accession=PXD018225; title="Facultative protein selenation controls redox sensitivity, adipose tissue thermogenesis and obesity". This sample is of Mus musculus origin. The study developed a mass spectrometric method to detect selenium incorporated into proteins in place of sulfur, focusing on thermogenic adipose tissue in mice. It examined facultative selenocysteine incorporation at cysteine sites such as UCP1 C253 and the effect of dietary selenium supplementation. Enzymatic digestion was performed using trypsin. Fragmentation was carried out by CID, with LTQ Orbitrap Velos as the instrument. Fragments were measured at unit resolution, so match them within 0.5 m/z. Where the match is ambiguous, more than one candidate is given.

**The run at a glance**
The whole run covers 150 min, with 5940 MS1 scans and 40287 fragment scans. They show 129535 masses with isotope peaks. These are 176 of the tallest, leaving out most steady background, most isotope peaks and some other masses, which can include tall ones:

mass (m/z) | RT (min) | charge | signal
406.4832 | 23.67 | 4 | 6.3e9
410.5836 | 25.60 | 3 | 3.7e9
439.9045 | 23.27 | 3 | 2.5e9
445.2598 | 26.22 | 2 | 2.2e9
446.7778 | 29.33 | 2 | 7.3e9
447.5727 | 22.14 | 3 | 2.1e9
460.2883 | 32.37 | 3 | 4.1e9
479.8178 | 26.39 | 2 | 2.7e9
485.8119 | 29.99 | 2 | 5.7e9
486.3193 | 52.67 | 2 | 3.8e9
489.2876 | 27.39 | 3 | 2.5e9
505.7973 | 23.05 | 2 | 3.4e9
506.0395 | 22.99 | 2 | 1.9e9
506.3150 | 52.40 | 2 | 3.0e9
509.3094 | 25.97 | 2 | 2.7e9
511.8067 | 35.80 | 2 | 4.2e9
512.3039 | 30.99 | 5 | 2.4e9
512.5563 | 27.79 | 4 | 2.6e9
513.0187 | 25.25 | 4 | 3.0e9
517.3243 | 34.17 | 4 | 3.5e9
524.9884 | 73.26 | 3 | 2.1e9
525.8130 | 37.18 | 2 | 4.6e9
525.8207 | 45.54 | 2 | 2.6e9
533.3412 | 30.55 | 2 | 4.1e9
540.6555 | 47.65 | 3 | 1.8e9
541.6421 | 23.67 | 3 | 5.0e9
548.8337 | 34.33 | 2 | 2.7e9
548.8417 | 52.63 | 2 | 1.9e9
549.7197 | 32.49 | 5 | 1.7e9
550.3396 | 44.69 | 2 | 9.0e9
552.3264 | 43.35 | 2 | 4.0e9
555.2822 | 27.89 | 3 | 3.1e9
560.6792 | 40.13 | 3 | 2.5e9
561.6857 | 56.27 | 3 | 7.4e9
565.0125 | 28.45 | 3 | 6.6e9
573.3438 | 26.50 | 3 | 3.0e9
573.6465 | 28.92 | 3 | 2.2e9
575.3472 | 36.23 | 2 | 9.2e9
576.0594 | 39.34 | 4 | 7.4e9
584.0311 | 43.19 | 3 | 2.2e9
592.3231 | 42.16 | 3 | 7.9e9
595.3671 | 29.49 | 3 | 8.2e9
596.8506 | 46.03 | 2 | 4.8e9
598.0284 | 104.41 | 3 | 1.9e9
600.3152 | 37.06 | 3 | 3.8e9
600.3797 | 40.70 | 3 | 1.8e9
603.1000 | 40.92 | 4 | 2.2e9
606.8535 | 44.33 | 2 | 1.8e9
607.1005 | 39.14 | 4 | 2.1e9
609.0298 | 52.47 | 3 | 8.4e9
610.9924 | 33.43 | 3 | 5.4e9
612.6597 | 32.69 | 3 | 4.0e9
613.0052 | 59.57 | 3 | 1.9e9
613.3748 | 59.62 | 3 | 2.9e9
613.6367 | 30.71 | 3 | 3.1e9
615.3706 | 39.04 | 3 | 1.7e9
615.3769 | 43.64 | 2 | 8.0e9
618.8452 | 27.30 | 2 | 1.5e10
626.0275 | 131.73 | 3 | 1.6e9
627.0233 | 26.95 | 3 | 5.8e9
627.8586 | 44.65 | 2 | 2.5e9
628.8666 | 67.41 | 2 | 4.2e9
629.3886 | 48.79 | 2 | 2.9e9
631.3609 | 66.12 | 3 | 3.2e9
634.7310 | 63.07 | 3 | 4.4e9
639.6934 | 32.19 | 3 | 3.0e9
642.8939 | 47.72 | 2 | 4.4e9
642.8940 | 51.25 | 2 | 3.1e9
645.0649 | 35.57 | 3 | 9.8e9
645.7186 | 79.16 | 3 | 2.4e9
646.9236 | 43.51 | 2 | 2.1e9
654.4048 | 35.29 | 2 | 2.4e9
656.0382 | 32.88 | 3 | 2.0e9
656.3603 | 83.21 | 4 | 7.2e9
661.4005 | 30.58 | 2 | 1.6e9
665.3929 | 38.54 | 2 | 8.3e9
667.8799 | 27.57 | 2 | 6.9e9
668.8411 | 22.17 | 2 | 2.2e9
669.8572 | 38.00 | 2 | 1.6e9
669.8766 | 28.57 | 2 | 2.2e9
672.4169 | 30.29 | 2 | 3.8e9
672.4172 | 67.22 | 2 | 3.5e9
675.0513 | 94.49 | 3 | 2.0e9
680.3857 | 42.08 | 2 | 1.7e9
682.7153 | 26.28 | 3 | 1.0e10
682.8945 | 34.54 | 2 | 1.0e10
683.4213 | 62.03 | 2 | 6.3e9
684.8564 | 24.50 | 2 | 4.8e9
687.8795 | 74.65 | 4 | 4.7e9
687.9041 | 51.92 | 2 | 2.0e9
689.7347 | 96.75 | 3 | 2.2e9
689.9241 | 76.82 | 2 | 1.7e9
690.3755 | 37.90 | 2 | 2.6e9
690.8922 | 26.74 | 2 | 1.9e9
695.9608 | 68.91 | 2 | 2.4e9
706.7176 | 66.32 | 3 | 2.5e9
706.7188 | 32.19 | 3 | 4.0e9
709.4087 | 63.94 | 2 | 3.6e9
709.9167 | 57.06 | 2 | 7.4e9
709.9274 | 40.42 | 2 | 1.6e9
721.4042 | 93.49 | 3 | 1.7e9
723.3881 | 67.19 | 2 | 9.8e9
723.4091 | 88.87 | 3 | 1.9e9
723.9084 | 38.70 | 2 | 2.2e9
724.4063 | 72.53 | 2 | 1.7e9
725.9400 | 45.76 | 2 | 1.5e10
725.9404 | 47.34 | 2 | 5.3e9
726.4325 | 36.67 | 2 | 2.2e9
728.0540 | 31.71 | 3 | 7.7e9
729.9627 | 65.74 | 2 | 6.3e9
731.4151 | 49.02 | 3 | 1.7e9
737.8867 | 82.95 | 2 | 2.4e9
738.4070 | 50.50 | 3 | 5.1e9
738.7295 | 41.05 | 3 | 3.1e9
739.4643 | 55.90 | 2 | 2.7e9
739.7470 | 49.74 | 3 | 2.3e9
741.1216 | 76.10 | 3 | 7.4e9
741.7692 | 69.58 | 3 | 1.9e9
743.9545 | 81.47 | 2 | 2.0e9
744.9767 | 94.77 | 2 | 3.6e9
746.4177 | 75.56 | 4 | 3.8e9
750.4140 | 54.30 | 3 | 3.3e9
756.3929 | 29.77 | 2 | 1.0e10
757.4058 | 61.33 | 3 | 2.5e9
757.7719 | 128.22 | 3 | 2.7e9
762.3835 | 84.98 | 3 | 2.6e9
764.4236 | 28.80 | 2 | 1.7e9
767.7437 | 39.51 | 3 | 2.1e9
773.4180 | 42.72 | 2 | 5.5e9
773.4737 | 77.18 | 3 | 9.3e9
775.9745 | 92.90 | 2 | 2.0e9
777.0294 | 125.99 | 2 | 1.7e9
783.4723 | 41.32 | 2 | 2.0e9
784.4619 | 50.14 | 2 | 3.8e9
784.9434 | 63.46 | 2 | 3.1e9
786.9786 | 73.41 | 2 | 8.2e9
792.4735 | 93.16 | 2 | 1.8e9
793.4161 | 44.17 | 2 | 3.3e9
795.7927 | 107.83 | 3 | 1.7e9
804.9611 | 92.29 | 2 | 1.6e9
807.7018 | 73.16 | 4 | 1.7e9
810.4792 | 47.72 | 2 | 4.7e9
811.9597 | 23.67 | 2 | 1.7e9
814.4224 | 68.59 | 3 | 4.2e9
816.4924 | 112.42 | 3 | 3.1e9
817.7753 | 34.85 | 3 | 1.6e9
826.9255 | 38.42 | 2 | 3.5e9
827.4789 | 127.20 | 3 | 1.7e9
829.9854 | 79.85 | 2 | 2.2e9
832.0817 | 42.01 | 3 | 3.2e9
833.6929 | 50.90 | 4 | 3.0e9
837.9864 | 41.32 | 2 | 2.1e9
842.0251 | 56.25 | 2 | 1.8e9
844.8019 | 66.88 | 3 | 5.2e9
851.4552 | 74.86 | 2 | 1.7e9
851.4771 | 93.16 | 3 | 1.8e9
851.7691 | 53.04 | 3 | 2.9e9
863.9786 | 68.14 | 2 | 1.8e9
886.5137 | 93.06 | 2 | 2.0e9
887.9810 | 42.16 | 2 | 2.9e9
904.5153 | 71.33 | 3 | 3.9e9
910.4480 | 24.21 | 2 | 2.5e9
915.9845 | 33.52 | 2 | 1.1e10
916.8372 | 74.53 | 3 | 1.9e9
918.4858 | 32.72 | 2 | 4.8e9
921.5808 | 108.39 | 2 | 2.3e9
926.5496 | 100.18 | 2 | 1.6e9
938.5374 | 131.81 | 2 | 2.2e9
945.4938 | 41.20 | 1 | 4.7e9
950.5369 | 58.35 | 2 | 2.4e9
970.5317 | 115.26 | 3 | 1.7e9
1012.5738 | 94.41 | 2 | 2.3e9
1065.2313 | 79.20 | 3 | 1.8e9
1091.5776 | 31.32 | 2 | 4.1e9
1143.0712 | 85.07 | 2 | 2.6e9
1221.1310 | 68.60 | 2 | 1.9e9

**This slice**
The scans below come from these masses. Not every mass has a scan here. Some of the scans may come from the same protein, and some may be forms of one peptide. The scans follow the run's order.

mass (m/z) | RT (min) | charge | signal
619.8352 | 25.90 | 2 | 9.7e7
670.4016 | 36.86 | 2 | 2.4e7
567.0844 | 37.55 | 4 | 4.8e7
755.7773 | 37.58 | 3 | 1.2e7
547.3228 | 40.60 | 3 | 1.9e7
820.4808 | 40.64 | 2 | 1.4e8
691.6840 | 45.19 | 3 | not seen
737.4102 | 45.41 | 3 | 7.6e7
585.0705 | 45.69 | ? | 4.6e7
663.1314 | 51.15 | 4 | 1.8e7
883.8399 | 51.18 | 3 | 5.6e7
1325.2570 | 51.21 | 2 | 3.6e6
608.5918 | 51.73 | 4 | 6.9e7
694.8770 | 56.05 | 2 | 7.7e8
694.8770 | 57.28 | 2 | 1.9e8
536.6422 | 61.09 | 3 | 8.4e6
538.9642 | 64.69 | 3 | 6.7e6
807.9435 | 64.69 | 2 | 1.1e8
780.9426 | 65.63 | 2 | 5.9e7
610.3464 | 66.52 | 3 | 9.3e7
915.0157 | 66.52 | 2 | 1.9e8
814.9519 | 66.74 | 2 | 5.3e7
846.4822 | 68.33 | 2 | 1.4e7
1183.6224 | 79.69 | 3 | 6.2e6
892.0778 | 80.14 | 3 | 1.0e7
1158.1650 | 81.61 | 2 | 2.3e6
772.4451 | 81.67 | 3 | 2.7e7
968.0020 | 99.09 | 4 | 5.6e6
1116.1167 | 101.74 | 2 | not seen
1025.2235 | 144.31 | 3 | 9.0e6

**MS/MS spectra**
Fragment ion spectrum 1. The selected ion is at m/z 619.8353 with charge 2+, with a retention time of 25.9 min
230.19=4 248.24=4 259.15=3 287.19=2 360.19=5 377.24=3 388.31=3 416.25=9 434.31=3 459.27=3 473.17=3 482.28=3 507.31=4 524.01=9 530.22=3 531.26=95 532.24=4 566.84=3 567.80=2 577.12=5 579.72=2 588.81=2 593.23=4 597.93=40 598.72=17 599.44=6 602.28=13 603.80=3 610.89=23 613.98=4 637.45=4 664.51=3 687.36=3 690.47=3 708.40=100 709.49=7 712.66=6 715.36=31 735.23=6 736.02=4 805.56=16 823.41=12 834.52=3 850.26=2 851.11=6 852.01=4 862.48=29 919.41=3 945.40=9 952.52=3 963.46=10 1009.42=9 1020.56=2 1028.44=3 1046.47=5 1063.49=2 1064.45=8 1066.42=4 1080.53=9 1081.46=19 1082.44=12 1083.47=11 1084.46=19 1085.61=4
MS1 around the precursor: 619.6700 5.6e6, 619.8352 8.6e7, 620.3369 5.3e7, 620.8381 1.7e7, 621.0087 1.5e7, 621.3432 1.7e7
Proposed peptide: [TMT6plex]-GEDALFTTR
Confidence: 0.99
From: Translocation protein SEC62 (Sec62, Q8BU14)
Interpreted peaks: b1 at 287.19, y3-NH3 at 360.19, y3 at 377.24, a2 at 388.31, b2 at 416.25, y4-NH3 at 507.31, b3 at 531.26, b3 M+1 at 532.24, b4 at 602.28, precursor-H2O 2+ at 610.89, y5 at 637.45, a5 at 687.36, y6-H2O at 690.47, y6 at 708.40, y6 M+1 at 709.49, b5 at 715.36, y7 at 823.41, b6 at 862.48, b7-H2O at 945.40, y8 at 952.52, b7 at 963.46, b8-H2O at 1046.47, b8 at 1064.45

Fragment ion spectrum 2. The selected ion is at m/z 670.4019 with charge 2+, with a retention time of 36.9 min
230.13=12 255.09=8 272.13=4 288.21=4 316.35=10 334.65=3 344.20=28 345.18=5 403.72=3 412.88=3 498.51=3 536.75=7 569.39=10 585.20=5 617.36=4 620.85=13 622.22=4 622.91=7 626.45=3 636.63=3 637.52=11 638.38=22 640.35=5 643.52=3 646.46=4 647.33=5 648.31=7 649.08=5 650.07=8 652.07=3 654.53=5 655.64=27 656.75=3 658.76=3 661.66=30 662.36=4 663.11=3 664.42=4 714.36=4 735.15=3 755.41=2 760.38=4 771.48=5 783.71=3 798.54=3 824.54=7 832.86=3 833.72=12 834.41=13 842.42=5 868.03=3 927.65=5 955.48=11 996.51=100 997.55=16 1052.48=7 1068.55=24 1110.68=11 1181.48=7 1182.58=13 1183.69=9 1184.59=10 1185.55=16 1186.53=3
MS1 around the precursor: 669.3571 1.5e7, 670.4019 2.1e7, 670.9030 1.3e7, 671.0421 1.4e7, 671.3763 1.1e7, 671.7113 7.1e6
Proposed peptide: [TMT6plex]-NPQVSSLLPR
Confidence: 0.99
From: Metalloreductase STEAP4 (Steap4, Q923B6)
Interpreted peaks: y2-NH3 at 255.09, y2 at 272.13, b1 at 344.20, b3 at 569.39, a4 at 640.35, precursor-H2O 2+ at 661.66, b5 at 755.41, y7 at 771.48, b6 at 842.42, b7 at 955.48, y9 at 996.51, y9 M+1 at 997.55, b8 at 1068.55

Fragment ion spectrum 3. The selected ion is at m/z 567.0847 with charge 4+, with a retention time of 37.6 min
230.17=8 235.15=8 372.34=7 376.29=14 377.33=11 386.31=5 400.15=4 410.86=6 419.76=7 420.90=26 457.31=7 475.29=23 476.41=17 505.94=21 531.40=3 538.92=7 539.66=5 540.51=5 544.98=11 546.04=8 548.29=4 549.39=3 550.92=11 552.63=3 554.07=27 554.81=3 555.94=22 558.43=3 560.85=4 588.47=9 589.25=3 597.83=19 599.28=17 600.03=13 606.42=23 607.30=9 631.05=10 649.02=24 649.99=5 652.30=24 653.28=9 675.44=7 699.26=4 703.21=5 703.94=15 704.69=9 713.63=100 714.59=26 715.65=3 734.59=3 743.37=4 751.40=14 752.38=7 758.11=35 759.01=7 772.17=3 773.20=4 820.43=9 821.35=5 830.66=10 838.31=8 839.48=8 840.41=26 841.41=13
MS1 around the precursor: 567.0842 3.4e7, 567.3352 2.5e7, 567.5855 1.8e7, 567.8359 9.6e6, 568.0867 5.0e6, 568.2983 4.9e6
Proposed peptide: [TMT6plex]-YTSAVSMVK[TMT6plex]PHMVK[TMT6plex]
Confidence: 0.99
From: Coenzyme Q-binding protein COQ10 homolog B, mitochondrial (Coq10a, E9Q3H6)
Interpreted peaks: y1 at 376.29, y5 2+ at 420.90, y2-H2O at 457.31, y2 at 475.29, y9 3+ at 505.94, y3 at 606.42, y3 M+1 at 607.30, y7 2+ at 649.02, b4 at 652.30, b4 M+1 at 653.28, b9 2+ at 713.63, y4 at 743.37, b5 at 751.40, b5 M+1 at 752.38, y9 2+ at 758.11, b6-H2O at 820.43, b6-H2O M+1 at 821.35, b11 2+ at 830.66, y5 at 840.41, y5 M+1 at 841.41

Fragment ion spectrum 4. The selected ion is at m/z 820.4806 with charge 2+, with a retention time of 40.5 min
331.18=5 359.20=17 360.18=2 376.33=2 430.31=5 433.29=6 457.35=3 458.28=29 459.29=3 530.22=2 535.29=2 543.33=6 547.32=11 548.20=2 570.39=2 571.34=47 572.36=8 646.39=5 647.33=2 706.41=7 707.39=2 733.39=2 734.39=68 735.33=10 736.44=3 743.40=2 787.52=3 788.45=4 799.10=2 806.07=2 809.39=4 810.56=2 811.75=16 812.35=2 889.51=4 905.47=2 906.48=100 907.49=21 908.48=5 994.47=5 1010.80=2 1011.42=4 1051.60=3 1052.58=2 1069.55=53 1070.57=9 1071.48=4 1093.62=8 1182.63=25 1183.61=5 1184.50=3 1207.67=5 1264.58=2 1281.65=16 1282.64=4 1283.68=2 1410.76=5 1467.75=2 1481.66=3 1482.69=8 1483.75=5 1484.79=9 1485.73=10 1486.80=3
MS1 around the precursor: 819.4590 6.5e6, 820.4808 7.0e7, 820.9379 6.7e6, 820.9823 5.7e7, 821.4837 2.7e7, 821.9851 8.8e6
Proposed peptide: [TMT6plex]-EVIYPYVNGK[TMT6plex]
Confidence: 0.99
From: Metalloreductase STEAP4 (Steap4, Q923B6)
Interpreted peaks: a1 at 331.18, b1 at 359.20, b1 M+1 at 360.18, y1 at 376.33, a2 at 430.31, y2 at 433.29, b2 at 458.28, b2 M+1 at 459.29, y7 2+ at 535.29, a3 at 543.33, y3 at 547.32, y3 M+1 at 548.20, b3 at 571.34, b3 M+1 at 572.36, y4 at 646.39, y4 M+1 at 647.33, a4 at 706.41, b4 at 734.39, b4 M+1 at 735.33, y5 at 809.39, precursor-H2O 2+ at 811.75, y6-NH3 at 889.51, y6 at 906.48, y6 M+1 at 907.49, b6 at 994.47, y7-H2O at 1051.60, y7 at 1069.55, y7 M+1 at 1070.57, b7 at 1093.62, y8 at 1182.63, y8 M+1 at 1183.61, b8 at 1207.67, y9 at 1281.65, y9 M+1 at 1282.64

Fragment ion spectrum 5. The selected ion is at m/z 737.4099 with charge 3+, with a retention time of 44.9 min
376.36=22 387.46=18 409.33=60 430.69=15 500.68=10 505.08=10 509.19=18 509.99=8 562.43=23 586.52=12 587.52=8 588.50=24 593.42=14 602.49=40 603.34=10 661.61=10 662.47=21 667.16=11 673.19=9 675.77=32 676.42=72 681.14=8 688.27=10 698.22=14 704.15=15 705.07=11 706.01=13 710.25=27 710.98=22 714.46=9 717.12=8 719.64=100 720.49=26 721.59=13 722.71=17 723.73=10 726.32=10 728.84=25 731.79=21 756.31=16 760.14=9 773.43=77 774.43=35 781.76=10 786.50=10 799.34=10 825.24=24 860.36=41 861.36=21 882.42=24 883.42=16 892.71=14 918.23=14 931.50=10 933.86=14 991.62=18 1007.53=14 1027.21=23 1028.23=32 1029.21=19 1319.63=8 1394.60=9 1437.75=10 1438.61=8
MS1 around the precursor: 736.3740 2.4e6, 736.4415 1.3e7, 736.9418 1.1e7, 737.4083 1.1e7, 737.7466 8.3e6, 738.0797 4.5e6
Proposed peptide: [TMT6plex]-DK[TMT6plex]DISWFSPNGEK[TMT6plex]
Confidence: 0.99
From: Neural cell adhesion molecule 1 (Ncam1, P13595)
Interpreted peaks: y1 at 376.36, y5 2+ at 387.46, b3 2+ at 409.33, y6 2+ at 430.69, y3 at 562.43, y8-H2O 2+ at 588.50, b6-H2O 2+ at 593.42, b6 2+ at 602.49, b7 2+ at 675.77, y4 at 676.42, b8 2+ at 719.64, y5 at 773.43, y5 M+1 at 774.43, b10 2+ at 825.24, y6 at 860.36, y6 M+1 at 861.36, b12 2+ at 918.23, y12 2+ at 933.86, y7 at 1007.53, b8 at 1437.75, b8 M+1 at 1438.61

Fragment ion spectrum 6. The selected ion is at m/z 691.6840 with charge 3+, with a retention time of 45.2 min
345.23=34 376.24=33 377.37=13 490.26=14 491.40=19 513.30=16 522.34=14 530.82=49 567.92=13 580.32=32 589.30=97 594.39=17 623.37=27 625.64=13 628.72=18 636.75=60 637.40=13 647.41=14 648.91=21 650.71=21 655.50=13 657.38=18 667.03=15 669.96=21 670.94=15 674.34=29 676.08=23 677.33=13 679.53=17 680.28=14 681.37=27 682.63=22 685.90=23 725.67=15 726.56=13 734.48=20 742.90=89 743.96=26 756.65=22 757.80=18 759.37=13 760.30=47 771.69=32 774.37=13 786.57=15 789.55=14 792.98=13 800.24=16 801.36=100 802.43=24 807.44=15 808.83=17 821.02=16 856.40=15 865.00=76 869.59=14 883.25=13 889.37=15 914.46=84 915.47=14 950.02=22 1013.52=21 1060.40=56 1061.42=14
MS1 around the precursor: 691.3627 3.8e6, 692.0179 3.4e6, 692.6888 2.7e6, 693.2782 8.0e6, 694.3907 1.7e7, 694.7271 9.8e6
Proposed peptide: [TMT6plex]-IMDPN[Deamidated]IVGNEHYDVAR
Confidence: 0.99
From: ATP synthase F(1) complex catalytic subunit beta, mitochondrial (Atp5f1b, P56480)
Interpreted peaks: y3 at 345.23, y9 2+ at 530.82, y10 2+ at 580.32, b3 at 589.30, y5 at 623.37, y11 2+ at 636.75, b10 2+ at 657.38, y13 2+ at 742.90, y6 at 760.30, b5 at 801.36, b5 M+1 at 802.43, b12 2+ at 807.44, b13 2+ at 865.00, y7 at 889.37, b6 or b14 2+ at 914.46, b15 2+ at 950.02, b7 at 1013.52, y9 at 1060.40, y9 M+1 at 1061.42

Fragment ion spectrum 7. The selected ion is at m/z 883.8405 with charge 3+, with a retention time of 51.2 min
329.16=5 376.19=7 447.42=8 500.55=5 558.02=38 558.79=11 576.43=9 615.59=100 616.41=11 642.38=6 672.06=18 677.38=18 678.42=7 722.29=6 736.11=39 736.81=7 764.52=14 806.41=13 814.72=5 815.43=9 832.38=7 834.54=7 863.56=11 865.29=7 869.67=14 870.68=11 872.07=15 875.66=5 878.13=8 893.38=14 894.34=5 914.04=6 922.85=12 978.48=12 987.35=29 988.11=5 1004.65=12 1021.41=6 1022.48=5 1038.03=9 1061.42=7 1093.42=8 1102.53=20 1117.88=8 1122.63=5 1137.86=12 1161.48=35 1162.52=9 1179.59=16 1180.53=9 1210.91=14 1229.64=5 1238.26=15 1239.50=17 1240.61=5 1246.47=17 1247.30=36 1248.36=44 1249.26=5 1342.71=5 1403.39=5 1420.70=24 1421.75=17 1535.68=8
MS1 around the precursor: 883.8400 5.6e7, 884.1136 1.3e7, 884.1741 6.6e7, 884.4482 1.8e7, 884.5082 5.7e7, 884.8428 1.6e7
Proposed peptide: [TMT6plex]-VSLLK[TMT6plex]DDLQGTQSETEAK[TMT6plex]
Confidence: 0.99
From: Sarcolemmal membrane-associated protein (Slmap, Q3URD3)
Interpreted peaks: b1 at 329.16, y1 at 376.19, y2 or y6 2+ at 447.42, b5 2+ at 500.55, b6 2+ at 558.02, y3 at 576.43, b7 2+ at 615.59, b4 at 642.38, b8 2+ at 672.06, y4 at 677.38, y4 M+1 at 678.42, b9 2+ at 736.11, b10 2+ at 764.52, y5 at 806.41, b11 2+ at 815.43, precursor-H2O 3+ at 878.13, y6 at 893.38, y6 M+1 at 894.34, b13 2+ at 922.85, b14-NH3 2+ or b14-H2O 2+ at 978.48, b14 2+ at 987.35, y14 2+ at 1004.65, y7 at 1021.41, b15 2+ at 1038.03, b16 2+ at 1102.53, y16 2+ at 1117.88, y8 at 1122.63, b17 2+ at 1137.86, y17 2+ at 1161.48, y9 at 1179.59, y9 M+1 at 1180.53, b7 at 1229.64, b8 at 1342.71, y11 at 1420.70, y11 M+1 at 1421.75, y12 at 1535.68

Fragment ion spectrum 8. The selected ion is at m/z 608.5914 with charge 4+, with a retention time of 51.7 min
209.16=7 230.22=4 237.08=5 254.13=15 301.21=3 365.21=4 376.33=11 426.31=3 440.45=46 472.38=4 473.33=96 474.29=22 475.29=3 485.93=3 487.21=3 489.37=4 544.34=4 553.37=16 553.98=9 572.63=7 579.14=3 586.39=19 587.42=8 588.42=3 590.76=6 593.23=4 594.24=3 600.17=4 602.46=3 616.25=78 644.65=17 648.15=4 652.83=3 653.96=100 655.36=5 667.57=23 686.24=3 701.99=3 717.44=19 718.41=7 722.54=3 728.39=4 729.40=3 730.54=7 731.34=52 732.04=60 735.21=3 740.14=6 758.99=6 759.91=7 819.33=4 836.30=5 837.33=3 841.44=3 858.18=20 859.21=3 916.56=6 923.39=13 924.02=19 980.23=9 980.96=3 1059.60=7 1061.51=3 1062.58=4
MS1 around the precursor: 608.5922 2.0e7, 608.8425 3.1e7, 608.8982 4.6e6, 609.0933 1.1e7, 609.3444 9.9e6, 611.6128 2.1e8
Proposed peptide: unidentified

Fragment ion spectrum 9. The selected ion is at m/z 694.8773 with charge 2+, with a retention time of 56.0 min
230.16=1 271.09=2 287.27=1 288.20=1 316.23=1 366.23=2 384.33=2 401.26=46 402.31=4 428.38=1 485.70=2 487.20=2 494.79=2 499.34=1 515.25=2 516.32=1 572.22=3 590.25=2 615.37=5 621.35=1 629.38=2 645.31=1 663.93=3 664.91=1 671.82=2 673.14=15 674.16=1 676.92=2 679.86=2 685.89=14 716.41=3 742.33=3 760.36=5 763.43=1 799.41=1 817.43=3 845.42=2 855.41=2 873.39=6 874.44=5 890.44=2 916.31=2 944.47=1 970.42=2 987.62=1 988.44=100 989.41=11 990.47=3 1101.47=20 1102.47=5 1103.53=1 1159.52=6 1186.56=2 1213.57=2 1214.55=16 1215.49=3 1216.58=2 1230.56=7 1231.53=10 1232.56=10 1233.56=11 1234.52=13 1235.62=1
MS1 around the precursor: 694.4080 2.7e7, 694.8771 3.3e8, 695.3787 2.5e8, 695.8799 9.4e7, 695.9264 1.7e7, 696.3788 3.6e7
Proposed peptide: [TMT6plex]-GC[Nethylmaleimide]GTSLDLLR
Confidence: 0.99
From: Large ribosomal subunit protein uL15m (Mrpl15, Q9CPR5)
Interpreted peaks: y2-NH3 at 271.09, y3-NH3 at 384.33, y3 at 401.26, y3 M+1 at 402.31, a2 at 487.20, b2 at 515.25, b3 at 572.22, y5 at 629.38, b4 at 673.14, b4 M+1 at 674.16, precursor-H2O 2+ at 685.89, y6 at 716.41, b5-H2O at 742.33, b5 at 760.36, y7 at 817.43, b6 at 873.39, b7 at 988.44, b7 M+1 at 989.41, b8 at 1101.47, b9 at 1214.55, b9 M+1 at 1215.49

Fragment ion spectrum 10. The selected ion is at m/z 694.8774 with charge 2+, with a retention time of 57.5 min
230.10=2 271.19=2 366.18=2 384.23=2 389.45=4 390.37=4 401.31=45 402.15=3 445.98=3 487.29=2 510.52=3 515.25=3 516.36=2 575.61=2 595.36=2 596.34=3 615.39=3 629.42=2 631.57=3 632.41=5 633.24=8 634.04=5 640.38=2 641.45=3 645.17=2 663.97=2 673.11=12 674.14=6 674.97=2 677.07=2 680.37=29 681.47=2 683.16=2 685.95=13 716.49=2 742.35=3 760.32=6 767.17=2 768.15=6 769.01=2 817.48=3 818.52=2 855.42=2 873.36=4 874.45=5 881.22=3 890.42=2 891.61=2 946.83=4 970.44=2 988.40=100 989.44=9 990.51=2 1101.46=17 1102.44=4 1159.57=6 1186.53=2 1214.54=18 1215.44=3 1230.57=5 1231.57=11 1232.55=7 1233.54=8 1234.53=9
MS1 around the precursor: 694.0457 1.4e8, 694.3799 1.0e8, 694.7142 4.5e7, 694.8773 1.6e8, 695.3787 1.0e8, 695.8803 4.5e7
Same precursor as scan 9, but 2 min later. Recurring here: scan 9's b5, b6, b7, b8, b9, y3, y6 and y7.
Proposed peptide: [TMT6plex]-GC[Nethylmaleimide]GTSLDLLR
Confidence: 0.99
From: Large ribosomal subunit protein uL15m (Mrpl15, Q9CPR5)
Interpreted peaks: y2-NH3 at 271.19, y3 at 401.31, y3 M+1 at 402.15, b2 at 515.25, b4 at 673.11, b4 M+1 at 674.14, precursor-H2O 2+ at 685.95, y6 at 716.49, b5-H2O at 742.35, b5 at 760.32, y7 at 817.48, y7 M+1 at 818.52, b6 at 873.36, y8 at 874.45, b7-H2O at 970.44, b7 at 988.40, b7 M+1 at 989.44, b8 at 1101.46, b9 at 1214.54, b9 M+1 at 1215.44

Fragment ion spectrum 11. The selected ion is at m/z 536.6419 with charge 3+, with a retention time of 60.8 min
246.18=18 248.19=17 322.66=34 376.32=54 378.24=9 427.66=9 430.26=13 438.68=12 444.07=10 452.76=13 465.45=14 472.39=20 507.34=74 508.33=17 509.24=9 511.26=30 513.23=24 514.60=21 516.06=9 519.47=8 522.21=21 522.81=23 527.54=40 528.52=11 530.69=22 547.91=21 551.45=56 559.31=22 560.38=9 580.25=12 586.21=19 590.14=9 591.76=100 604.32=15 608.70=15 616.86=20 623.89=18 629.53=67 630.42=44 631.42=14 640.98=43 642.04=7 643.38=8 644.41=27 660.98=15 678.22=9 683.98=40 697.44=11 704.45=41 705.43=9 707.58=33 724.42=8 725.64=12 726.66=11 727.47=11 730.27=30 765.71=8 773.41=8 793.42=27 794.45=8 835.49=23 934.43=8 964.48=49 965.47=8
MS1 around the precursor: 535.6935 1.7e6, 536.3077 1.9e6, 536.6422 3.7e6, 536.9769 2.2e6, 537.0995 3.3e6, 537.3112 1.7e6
Proposed peptide: [TMT6plex]-FTIIMEHMK[TMT6plex]
Confidence: 0.99
From: Macrophage scavenger receptor types I and II (Msr1, P30204)
Interpreted peaks: y3 2+ at 322.66, y1 at 376.32, y5 2+ at 452.76, y2 at 507.34, y2 M+1 at 508.33, precursor-H2O 3+ at 530.69, b7 2+ at 551.45, y3 at 644.41, b4 at 704.45, b4 M+1 at 705.43, y4 at 773.41, b5 at 835.49, b6 at 964.48, b6 M+1 at 965.47

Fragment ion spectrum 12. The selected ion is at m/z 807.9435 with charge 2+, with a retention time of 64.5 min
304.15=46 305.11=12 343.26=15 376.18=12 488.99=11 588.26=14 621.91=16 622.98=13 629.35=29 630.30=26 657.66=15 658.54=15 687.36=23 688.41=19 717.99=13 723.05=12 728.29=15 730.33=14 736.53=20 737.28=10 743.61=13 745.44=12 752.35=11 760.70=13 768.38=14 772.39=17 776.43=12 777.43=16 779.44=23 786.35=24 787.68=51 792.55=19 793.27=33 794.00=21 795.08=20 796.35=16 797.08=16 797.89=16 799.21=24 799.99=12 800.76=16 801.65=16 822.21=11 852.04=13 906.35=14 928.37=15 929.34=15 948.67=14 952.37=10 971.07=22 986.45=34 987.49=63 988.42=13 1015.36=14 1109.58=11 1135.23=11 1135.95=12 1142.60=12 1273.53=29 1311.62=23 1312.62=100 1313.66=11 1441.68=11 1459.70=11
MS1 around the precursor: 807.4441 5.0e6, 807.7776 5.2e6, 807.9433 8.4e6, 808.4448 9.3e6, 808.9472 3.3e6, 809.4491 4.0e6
Proposed peptide: [TMT6plex]-IMNVIGEPIDER
Confidence: 0.99
From: ATP synthase F(1) complex catalytic subunit beta, mitochondrial (Atp5f1b, P56480)
Interpreted peaks: y2 at 304.15, b1 at 343.26, b3 at 588.26, y5 at 629.35, b4 at 687.36, a5 at 772.39, precursor-H2O 2+ at 799.21, y8 at 928.37, b7 at 986.45, b10 at 1311.62

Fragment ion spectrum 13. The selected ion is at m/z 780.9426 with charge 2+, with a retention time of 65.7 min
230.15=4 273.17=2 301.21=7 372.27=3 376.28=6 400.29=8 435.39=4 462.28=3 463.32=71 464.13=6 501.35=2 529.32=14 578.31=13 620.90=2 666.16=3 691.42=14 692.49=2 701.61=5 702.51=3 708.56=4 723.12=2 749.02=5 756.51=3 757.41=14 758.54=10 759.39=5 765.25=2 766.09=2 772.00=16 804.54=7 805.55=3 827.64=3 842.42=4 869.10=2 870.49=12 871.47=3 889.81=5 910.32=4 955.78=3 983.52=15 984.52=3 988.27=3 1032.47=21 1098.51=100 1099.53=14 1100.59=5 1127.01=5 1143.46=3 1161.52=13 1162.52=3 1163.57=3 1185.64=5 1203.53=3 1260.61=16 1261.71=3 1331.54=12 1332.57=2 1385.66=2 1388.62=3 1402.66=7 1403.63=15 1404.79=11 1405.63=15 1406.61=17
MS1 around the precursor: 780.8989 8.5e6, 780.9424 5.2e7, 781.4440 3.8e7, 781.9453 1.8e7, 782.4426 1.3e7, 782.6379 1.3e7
Proposed peptide: [TMT6plex]-AVEC[Nethylmaleimide]LLDSK[TMT6plex]
Confidence: 0.99
From: Translocation protein SEC62 (Sec62, Q8BU14)
Interpreted peaks: a1 at 273.17, b1 at 301.21, a2 at 372.27, y1 at 376.28, b2 at 400.29, y2 at 463.32, y2 M+1 at 464.13, a3 at 501.35, b3 at 529.32, y3 at 578.31, y4 at 691.42, y4 M+1 at 692.49, b4 at 757.41, precursor-H2O 2+ at 772.00, y5 at 804.54, y5 M+1 at 805.55, a5 at 842.42, b5 at 870.49, b5 M+1 at 871.47, b6 at 983.52, b6 M+1 at 984.52, y6 at 1032.47, b7 at 1098.51, b7 M+1 at 1099.53, y7 at 1161.52, y7 M+1 at 1162.52, b8 at 1185.64, y8 at 1260.61, y8 M+1 at 1261.71

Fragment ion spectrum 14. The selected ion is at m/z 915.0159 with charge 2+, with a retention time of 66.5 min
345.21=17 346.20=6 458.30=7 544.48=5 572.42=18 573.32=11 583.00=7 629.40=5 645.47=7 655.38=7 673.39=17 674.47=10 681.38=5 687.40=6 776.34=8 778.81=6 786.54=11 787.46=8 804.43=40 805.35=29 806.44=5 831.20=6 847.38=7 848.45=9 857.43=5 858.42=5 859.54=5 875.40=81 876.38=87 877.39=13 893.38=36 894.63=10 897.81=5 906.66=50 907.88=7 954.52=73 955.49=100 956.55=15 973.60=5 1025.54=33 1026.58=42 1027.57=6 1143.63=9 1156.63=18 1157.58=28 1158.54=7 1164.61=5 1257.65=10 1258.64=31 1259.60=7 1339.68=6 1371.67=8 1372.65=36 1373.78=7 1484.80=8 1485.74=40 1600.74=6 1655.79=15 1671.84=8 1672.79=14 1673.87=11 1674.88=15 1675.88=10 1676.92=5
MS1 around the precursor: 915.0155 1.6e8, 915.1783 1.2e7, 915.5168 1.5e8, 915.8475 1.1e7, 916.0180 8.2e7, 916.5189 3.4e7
Proposed peptide: [TMT6plex]-DLNTMAPGLTIQAVR
Confidence: 0.99
From: Erlin-1 (Erlin1, Q91X78)
Interpreted peaks: b1 or y3 at 345.21, b2 at 458.30, b3 at 572.42, y12 2+ at 629.40, a4 at 645.47, b4-H2O at 655.38, b4 at 673.39, y6 at 687.40, a5 at 776.34, b5 at 804.43, a6 at 847.38, b6-NH3 at 858.42, b6 at 875.40, y9 at 954.52, b7-NH3 at 955.49, b7-NH3 M+1 at 956.55, y10 at 1025.54, y11 at 1156.63, y12 at 1257.65, b11-NH3 at 1339.68, y13 at 1371.67

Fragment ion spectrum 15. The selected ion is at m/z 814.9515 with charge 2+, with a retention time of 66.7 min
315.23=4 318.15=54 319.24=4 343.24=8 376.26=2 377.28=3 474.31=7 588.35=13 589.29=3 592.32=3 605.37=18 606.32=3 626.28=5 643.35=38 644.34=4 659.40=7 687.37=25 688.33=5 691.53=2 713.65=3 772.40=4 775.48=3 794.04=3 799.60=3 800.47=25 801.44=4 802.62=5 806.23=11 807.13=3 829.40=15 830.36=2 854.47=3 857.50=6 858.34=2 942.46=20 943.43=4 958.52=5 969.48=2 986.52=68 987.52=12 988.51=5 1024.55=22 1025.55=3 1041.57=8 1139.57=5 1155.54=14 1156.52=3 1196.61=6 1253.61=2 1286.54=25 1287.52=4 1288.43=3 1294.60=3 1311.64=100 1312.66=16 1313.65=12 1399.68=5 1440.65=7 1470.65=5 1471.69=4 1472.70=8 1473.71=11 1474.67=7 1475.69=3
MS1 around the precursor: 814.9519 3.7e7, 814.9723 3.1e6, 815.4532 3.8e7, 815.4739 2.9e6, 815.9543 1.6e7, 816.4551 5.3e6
Relative to scan 12, this peptide measures about 14.02 Da heavier. Shared peaks include that scan's b1, b3, b4, b7 and b10. Moved by the same mass: scan 12's y2 to 318.15, y5 to 643.35, y8 to 942.46.
Proposed peptide: [TMT6plex]-IMNVIGEPIDE[Methyl]R
Confidence: 0.60
Other possibilities: [TMT6plex]-IMNVIGEPIDER[Methyl] 0.30
Same sequence; the site is what is uncertain.
From: ATP synthase F(1) complex catalytic subunit beta, mitochondrial (Atp5f1b, P56480)
Interpreted peaks, assuming the first: a1 at 315.23, y2 at 318.15, b1 at 343.24, b2 at 474.31, b3 at 588.35, b3 M+1 at 589.29, y5-NH3 at 626.28, y5 at 643.35, y5 M+1 at 644.34, a4 at 659.40, b4 at 687.37, b4 M+1 at 688.33, b5 at 800.47, b5 M+1 at 801.44, precursor-H2O 2+ at 806.23, y7 at 829.40, y7 M+1 at 830.36, b6 at 857.50, b6 M+1 at 858.34, y8 at 942.46, y8 M+1 at 943.43, a7 at 958.52, b7-NH3 at 969.48, b7 at 986.52, b7 M+1 at 987.52, y9-NH3 at 1024.55, y9-NH3 M+1 at 1025.55, y9 at 1041.57, y10 at 1155.54, y10 M+1 at 1156.52, b9 at 1196.61, y11 at 1286.54, y11 M+1 at 1287.52, b10-NH3 at 1294.60, b10 at 1311.64, b10 M+1 at 1312.66

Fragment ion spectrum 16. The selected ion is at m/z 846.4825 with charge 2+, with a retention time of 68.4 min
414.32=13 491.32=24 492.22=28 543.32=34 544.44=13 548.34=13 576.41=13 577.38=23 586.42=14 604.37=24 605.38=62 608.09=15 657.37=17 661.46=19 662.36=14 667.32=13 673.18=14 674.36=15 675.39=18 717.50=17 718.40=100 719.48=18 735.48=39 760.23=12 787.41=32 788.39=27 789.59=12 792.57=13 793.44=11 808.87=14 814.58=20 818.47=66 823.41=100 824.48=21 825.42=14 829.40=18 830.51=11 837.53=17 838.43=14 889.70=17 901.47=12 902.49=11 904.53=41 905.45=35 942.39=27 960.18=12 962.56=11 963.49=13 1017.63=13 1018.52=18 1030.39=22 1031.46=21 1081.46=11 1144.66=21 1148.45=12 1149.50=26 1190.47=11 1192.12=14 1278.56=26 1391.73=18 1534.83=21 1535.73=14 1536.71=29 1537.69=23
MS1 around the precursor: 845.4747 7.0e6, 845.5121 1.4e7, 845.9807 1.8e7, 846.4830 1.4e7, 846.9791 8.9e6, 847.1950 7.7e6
Proposed peptide: [TMT6plex]-ALEMTEQRQK[TMT6plex]
Confidence: 0.60
Other possibilities: anything else 0.40
From: Ninein (Nin, Q61043), if the peptide is right
Interpreted peaks: b2 at 414.32, b3 at 543.32, b3 M+1 at 544.44, b4 at 674.36, y4 at 788.39, y4 M+1 at 789.59, precursor-H2O 2+ at 837.53, b6 at 904.53, y6 at 1018.52, y7 at 1149.50, y8 at 1278.56, y9 at 1391.73

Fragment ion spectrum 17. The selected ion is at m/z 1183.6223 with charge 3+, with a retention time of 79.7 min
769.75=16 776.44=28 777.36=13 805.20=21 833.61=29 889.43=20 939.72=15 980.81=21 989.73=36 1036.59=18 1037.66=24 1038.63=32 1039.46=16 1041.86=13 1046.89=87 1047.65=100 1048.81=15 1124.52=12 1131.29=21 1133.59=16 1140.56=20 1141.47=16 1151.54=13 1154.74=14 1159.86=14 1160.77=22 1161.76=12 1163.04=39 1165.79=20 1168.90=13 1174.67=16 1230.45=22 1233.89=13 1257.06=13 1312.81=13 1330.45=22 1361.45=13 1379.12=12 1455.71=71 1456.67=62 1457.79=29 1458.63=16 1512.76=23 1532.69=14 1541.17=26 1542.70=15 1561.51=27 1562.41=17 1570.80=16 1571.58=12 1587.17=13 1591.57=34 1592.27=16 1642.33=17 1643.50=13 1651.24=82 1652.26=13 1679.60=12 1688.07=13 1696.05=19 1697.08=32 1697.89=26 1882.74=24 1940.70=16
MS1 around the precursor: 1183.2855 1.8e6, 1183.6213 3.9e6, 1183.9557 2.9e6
Proposed peptide: no peptide assigned

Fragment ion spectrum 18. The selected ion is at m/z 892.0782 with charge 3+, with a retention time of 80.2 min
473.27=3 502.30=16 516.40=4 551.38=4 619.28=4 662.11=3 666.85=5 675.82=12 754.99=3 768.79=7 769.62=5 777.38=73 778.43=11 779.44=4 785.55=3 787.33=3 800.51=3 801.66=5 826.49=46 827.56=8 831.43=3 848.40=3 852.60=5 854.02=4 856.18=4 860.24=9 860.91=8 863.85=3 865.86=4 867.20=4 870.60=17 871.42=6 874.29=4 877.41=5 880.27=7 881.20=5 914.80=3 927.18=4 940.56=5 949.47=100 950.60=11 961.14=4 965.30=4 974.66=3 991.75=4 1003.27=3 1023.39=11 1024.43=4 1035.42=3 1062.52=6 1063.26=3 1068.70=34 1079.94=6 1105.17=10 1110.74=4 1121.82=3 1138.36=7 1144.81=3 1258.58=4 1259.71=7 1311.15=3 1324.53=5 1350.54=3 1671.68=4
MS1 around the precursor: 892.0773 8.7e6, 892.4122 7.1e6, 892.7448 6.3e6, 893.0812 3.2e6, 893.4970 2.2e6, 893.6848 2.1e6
Proposed peptide: [TMT6plex]-NGDRDTDFSLWDMDPETGAFR
Confidence: 0.90
From: Atrial natriuretic peptide receptor 1 (Npr1, P18293)
Interpreted peaks: b7 2+ at 502.30, b3 at 516.40, y5 at 551.38, b9 2+ at 619.28, b10 2+ at 675.82, b11 2+ at 768.79, y7 at 777.38, y7 M+1 at 778.43, b5 at 787.33, b12 2+ at 826.49, a6 at 860.24, b6-H2O at 870.60, y8-H2O at 874.29, b14 2+ at 949.47, y9 at 1023.39, y9 M+1 at 1024.43, b16 2+ at 1062.52, y18 2+ at 1079.94, y10 at 1138.36, y11 at 1324.53, b10 at 1350.54, y14 at 1671.68

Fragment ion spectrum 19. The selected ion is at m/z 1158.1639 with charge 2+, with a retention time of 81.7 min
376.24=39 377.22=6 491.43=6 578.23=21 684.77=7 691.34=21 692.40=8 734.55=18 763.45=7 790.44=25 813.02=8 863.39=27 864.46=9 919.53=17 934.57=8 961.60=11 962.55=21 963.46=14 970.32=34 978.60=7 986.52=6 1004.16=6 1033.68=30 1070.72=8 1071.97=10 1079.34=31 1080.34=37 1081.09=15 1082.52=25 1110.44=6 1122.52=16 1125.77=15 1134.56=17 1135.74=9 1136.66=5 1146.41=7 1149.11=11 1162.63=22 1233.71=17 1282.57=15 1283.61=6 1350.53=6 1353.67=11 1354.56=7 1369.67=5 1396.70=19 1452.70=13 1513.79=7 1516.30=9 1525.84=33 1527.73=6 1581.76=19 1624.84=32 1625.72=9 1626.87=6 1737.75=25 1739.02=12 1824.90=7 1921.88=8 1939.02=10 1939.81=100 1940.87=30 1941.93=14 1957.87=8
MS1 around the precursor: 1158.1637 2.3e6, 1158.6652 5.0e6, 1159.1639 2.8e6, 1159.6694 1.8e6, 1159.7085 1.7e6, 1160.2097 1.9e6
Proposed peptide: [TMT6plex]-FK[TMT6plex]EVAEAYEVLSDK[TMT6plex]
Confidence: 0.99
From: DnaJ homolog subfamily B member 2 (Dnajb2, Q9QYI5)
Interpreted peaks: y1 at 376.24, b1 at 377.22, y2 at 491.43, y3 at 578.23, y4 at 691.34, y4 M+1 at 692.40, b2 at 734.55, b9 2+ at 763.45, y5 at 790.44, b10 2+ at 813.02, b3 at 863.39, b3 M+1 at 864.46, y6 at 919.53, a4 at 934.57, b4 at 962.55, b4 M+1 at 963.46, y13 2+ or b13 2+ at 970.32, b5 at 1033.68, y7 at 1082.52, a6 at 1134.56, precursor-H2O 2+ at 1149.11, b6 at 1162.63, b7 at 1233.71, y9 at 1282.57, y9 M+1 at 1283.61, y10 at 1353.67, y10 M+1 at 1354.56, b8 at 1396.70, y11 at 1452.70, b9 at 1525.84, y12 at 1581.76, b10 at 1624.84, b10 M+1 at 1625.72, b12 at 1824.90, y13 at 1939.02, b13 at 1939.81, b13 M+1 at 1940.87

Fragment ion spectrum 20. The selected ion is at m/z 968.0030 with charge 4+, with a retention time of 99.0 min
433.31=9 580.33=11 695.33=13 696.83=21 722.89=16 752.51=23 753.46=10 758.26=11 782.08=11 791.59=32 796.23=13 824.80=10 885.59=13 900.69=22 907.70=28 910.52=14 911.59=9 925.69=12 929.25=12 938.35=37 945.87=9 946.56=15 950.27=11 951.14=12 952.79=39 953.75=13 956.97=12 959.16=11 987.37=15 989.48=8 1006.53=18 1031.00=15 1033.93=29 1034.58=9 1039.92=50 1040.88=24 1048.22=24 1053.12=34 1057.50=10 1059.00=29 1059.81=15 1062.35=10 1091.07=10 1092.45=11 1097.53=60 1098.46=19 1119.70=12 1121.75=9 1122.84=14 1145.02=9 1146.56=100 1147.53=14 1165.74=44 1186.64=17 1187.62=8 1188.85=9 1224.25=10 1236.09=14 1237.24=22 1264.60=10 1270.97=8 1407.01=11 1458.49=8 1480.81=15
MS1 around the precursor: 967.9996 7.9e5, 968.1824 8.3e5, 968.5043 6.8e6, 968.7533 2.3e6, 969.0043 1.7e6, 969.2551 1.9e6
Proposed peptide: [TMT6plex]-AHADEFPLTTDSSEK[TMT6plex]QGVVC[Nethylmaleimide]IFGTGDFGK[TMT6plex]
Confidence: 0.99
From: Metalloreductase STEAP4 (Steap4, Q923B6)
Interpreted peaks: y2 at 433.31, y3 at 580.33, y4 at 695.33, y5 at 752.51, b18 3+ at 791.59, b20 3+ or b6 at 900.69, y7 at 910.52, y7 M+1 at 911.59, b21 3+ at 938.35, y24 3+ or b24 3+ at 1039.92, y8 at 1057.50, b26 3+ at 1097.53, b27 3+ at 1146.56, b28 3+ at 1165.74, b18 2+ at 1186.64, b19 2+ at 1236.09, b21 2+ at 1407.01

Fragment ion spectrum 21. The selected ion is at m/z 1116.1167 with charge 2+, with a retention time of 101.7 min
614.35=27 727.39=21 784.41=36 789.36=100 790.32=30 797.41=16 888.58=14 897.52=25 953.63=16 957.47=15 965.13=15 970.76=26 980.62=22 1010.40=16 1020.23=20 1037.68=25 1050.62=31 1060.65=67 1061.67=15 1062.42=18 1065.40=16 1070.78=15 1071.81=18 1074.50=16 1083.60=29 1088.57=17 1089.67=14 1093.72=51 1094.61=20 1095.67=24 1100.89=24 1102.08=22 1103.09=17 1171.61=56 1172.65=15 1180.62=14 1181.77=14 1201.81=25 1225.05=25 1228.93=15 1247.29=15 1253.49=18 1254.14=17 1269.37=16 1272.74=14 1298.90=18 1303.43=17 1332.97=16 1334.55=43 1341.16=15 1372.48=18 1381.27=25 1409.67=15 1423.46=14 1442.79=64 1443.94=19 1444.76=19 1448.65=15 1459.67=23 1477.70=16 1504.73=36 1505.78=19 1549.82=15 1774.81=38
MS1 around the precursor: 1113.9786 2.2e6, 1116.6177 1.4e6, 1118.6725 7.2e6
Proposed peptide: [TMT6plex]-AIAELGIYPAVDPLD[Methyl]STSR
Confidence: 0.30
Other possibilities: [TMT6plex]-AIAELGIYPAVDPLDSTSR[Methyl] 0.10; anything else 0.60
Same sequence; the site is what is uncertain.
From: ATP synthase F(1) complex catalytic subunit beta, mitochondrial (Atp5f1b, P56480), if the peptide is right
Interpreted peaks, assuming the first: b4 at 614.35, b5 at 727.39, b6 at 784.41, y7 at 789.36, y7 M+1 at 790.32, b7 at 897.52, b8 at 1060.65, b8 M+1 at 1061.67, y10 at 1074.50, y11 at 1171.61, y11 M+1 at 1172.65, y12 at 1334.55, b12 at 1442.79, b12 M+1 at 1443.94, y14 at 1504.73, y14 M+1 at 1505.78

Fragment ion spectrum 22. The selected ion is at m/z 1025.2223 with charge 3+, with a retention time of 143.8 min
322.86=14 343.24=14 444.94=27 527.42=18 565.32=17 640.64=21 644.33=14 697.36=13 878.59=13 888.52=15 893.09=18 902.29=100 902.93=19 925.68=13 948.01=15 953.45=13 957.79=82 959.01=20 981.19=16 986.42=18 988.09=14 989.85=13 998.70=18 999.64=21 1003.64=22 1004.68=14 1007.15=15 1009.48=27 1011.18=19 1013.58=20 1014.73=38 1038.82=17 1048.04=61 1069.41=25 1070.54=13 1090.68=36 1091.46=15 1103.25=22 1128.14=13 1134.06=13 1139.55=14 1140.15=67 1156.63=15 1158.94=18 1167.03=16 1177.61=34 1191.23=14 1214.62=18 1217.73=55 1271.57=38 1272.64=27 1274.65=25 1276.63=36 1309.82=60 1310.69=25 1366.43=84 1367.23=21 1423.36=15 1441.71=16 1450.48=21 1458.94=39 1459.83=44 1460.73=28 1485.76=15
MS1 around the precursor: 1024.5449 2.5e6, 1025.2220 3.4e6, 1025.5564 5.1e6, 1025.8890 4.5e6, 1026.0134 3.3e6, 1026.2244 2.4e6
Proposed peptide: [TMT6plex]-LLAITQEASDTSWQALIDEDRLLSR
Confidence: 0.99
From: Sarcolemmal membrane-associated protein (Slmap, Q3URD3)
Interpreted peaks: y5 2+ at 322.86, b1 at 343.24, y7 2+ at 444.94, b3 at 527.42, b4 at 640.64, y5 at 644.33, b14-H2O 2+ at 878.59, y7 at 888.52, y15 2+ at 902.29, b7 at 998.70, y8 at 1003.64, y8 M+1 at 1004.68, y18 2+ at 1038.82, y19 2+ at 1103.25, b9 at 1156.63, y20 2+ at 1167.03, y21 2+ at 1217.73, b10 at 1271.57, b10 M+1 at 1272.64, y23 2+ at 1309.82, y24 2+ at 1366.43, b24 2+ at 1450.48, b12 at 1459.83, b12 M+1 at 1460.73

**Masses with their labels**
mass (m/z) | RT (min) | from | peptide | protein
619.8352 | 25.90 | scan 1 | [TMT6plex]-GEDALFTTR | Sec62
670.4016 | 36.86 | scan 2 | [TMT6plex]-NPQVSSLLPR | Steap4
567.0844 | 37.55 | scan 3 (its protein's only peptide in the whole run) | [TMT6plex]-YTSAVSMVK[TMT6plex]PHMVK[TMT6plex] | Coq10a (rests on one peptide)
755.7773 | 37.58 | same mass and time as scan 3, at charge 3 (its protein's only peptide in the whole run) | [TMT6plex]-YTSAVSMVK[TMT6plex]PHMVK[TMT6plex] | Coq10a (rests on one peptide)
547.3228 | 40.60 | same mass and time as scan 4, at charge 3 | [TMT6plex]-EVIYPYVNGK[TMT6plex] | Steap4
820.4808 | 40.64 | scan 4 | [TMT6plex]-EVIYPYVNGK[TMT6plex] | Steap4
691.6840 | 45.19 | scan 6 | [TMT6plex]-IMDPN[Deamidated]IVGNEHYDVAR | Atp5f1b
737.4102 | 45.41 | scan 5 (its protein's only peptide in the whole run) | [TMT6plex]-DK[TMT6plex]DISWFSPNGEK[TMT6plex] | Ncam1 (rests on one peptide)
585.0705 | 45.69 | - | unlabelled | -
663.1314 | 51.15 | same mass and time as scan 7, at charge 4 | [TMT6plex]-VSLLK[TMT6plex]DDLQGTQSETEAK[TMT6plex] | Slmap
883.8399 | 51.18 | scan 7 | [TMT6plex]-VSLLK[TMT6plex]DDLQGTQSETEAK[TMT6plex] | Slmap
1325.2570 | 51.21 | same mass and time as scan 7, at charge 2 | [TMT6plex]-VSLLK[TMT6plex]DDLQGTQSETEAK[TMT6plex] | Slmap
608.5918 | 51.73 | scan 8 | unlabelled | -
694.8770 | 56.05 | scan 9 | [TMT6plex]-GC[Nethylmaleimide]GTSLDLLR | Mrpl15
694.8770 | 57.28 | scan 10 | [TMT6plex]-GC[Nethylmaleimide]GTSLDLLR | Mrpl15
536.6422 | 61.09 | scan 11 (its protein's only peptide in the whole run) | [TMT6plex]-FTIIMEHMK[TMT6plex] | Msr1 (rests on one peptide)
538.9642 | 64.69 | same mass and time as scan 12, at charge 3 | [TMT6plex]-IMNVIGEPIDER | Atp5f1b
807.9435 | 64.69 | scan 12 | [TMT6plex]-IMNVIGEPIDER | Atp5f1b
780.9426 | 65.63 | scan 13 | [TMT6plex]-AVEC[Nethylmaleimide]LLDSK[TMT6plex] | Sec62
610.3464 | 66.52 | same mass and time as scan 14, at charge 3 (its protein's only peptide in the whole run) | [TMT6plex]-DLNTMAPGLTIQAVR | Erlin1 (rests on one peptide)
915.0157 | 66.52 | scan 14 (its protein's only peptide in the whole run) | [TMT6plex]-DLNTMAPGLTIQAVR | Erlin1 (rests on one peptide)
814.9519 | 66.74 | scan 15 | [TMT6plex]-IMNVIGEPIDE[Methyl]R (site uncertain) | Atp5f1b
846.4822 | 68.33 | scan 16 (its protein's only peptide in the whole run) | [TMT6plex]-ALEMTEQRQK[TMT6plex] (uncertain) | Nin, if the peptide is right (rests on one peptide)
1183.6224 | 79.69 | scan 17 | unlabelled | -
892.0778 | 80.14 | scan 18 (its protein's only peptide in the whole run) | [TMT6plex]-NGDRDTDFSLWDMDPETGAFR | Npr1 (rests on one peptide)
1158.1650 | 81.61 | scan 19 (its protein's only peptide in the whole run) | [TMT6plex]-FK[TMT6plex]EVAEAYEVLSDK[TMT6plex] | Dnajb2 (rests on one peptide)
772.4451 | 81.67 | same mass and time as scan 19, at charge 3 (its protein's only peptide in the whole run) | [TMT6plex]-FK[TMT6plex]EVAEAYEVLSDK[TMT6plex] | Dnajb2 (rests on one peptide)
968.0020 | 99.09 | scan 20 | [TMT6plex]-AHADEFPLTTDSSEK[TMT6plex]QGVVC[Nethylmaleimide]IFGTGDFGK[TMT6plex] | Steap4
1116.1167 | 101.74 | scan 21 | [TMT6plex]-AIAELGIYPAVDPLD[Methyl]STSR (only a guess) | Atp5f1b, if the peptide is right
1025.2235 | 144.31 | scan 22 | [TMT6plex]-LLAITQEASDTSWQALIDEDRLLSR | Slmap

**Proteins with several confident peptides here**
- Scans 1 and 13: 2 peptides of Translocation protein SEC62 (Sec62, Q8BU14). These scans cover residues 52-60 and 67-75 of its 398 residues.
- Scans 2, 4 and 20: 3 peptides of Metalloreductase STEAP4 (Steap4, Q923B6). These scans cover residues 4-32, 51-60 and 222-231 of its 470 residues.
- Scans 6, 12 and 15: 2 peptides of ATP synthase F(1) complex catalytic subunit beta, mitochondrial (Atp5f1b, P56480). These scans cover residues 144-155 and 407-422 of its 529 residues. Scan 21 may belong here too.
- Scans 7 and 22: 2 peptides of Sarcolemmal membrane-associated protein (Slmap, Q3URD3). These scans cover residues 192-216 and 496-513 of its 845 residues.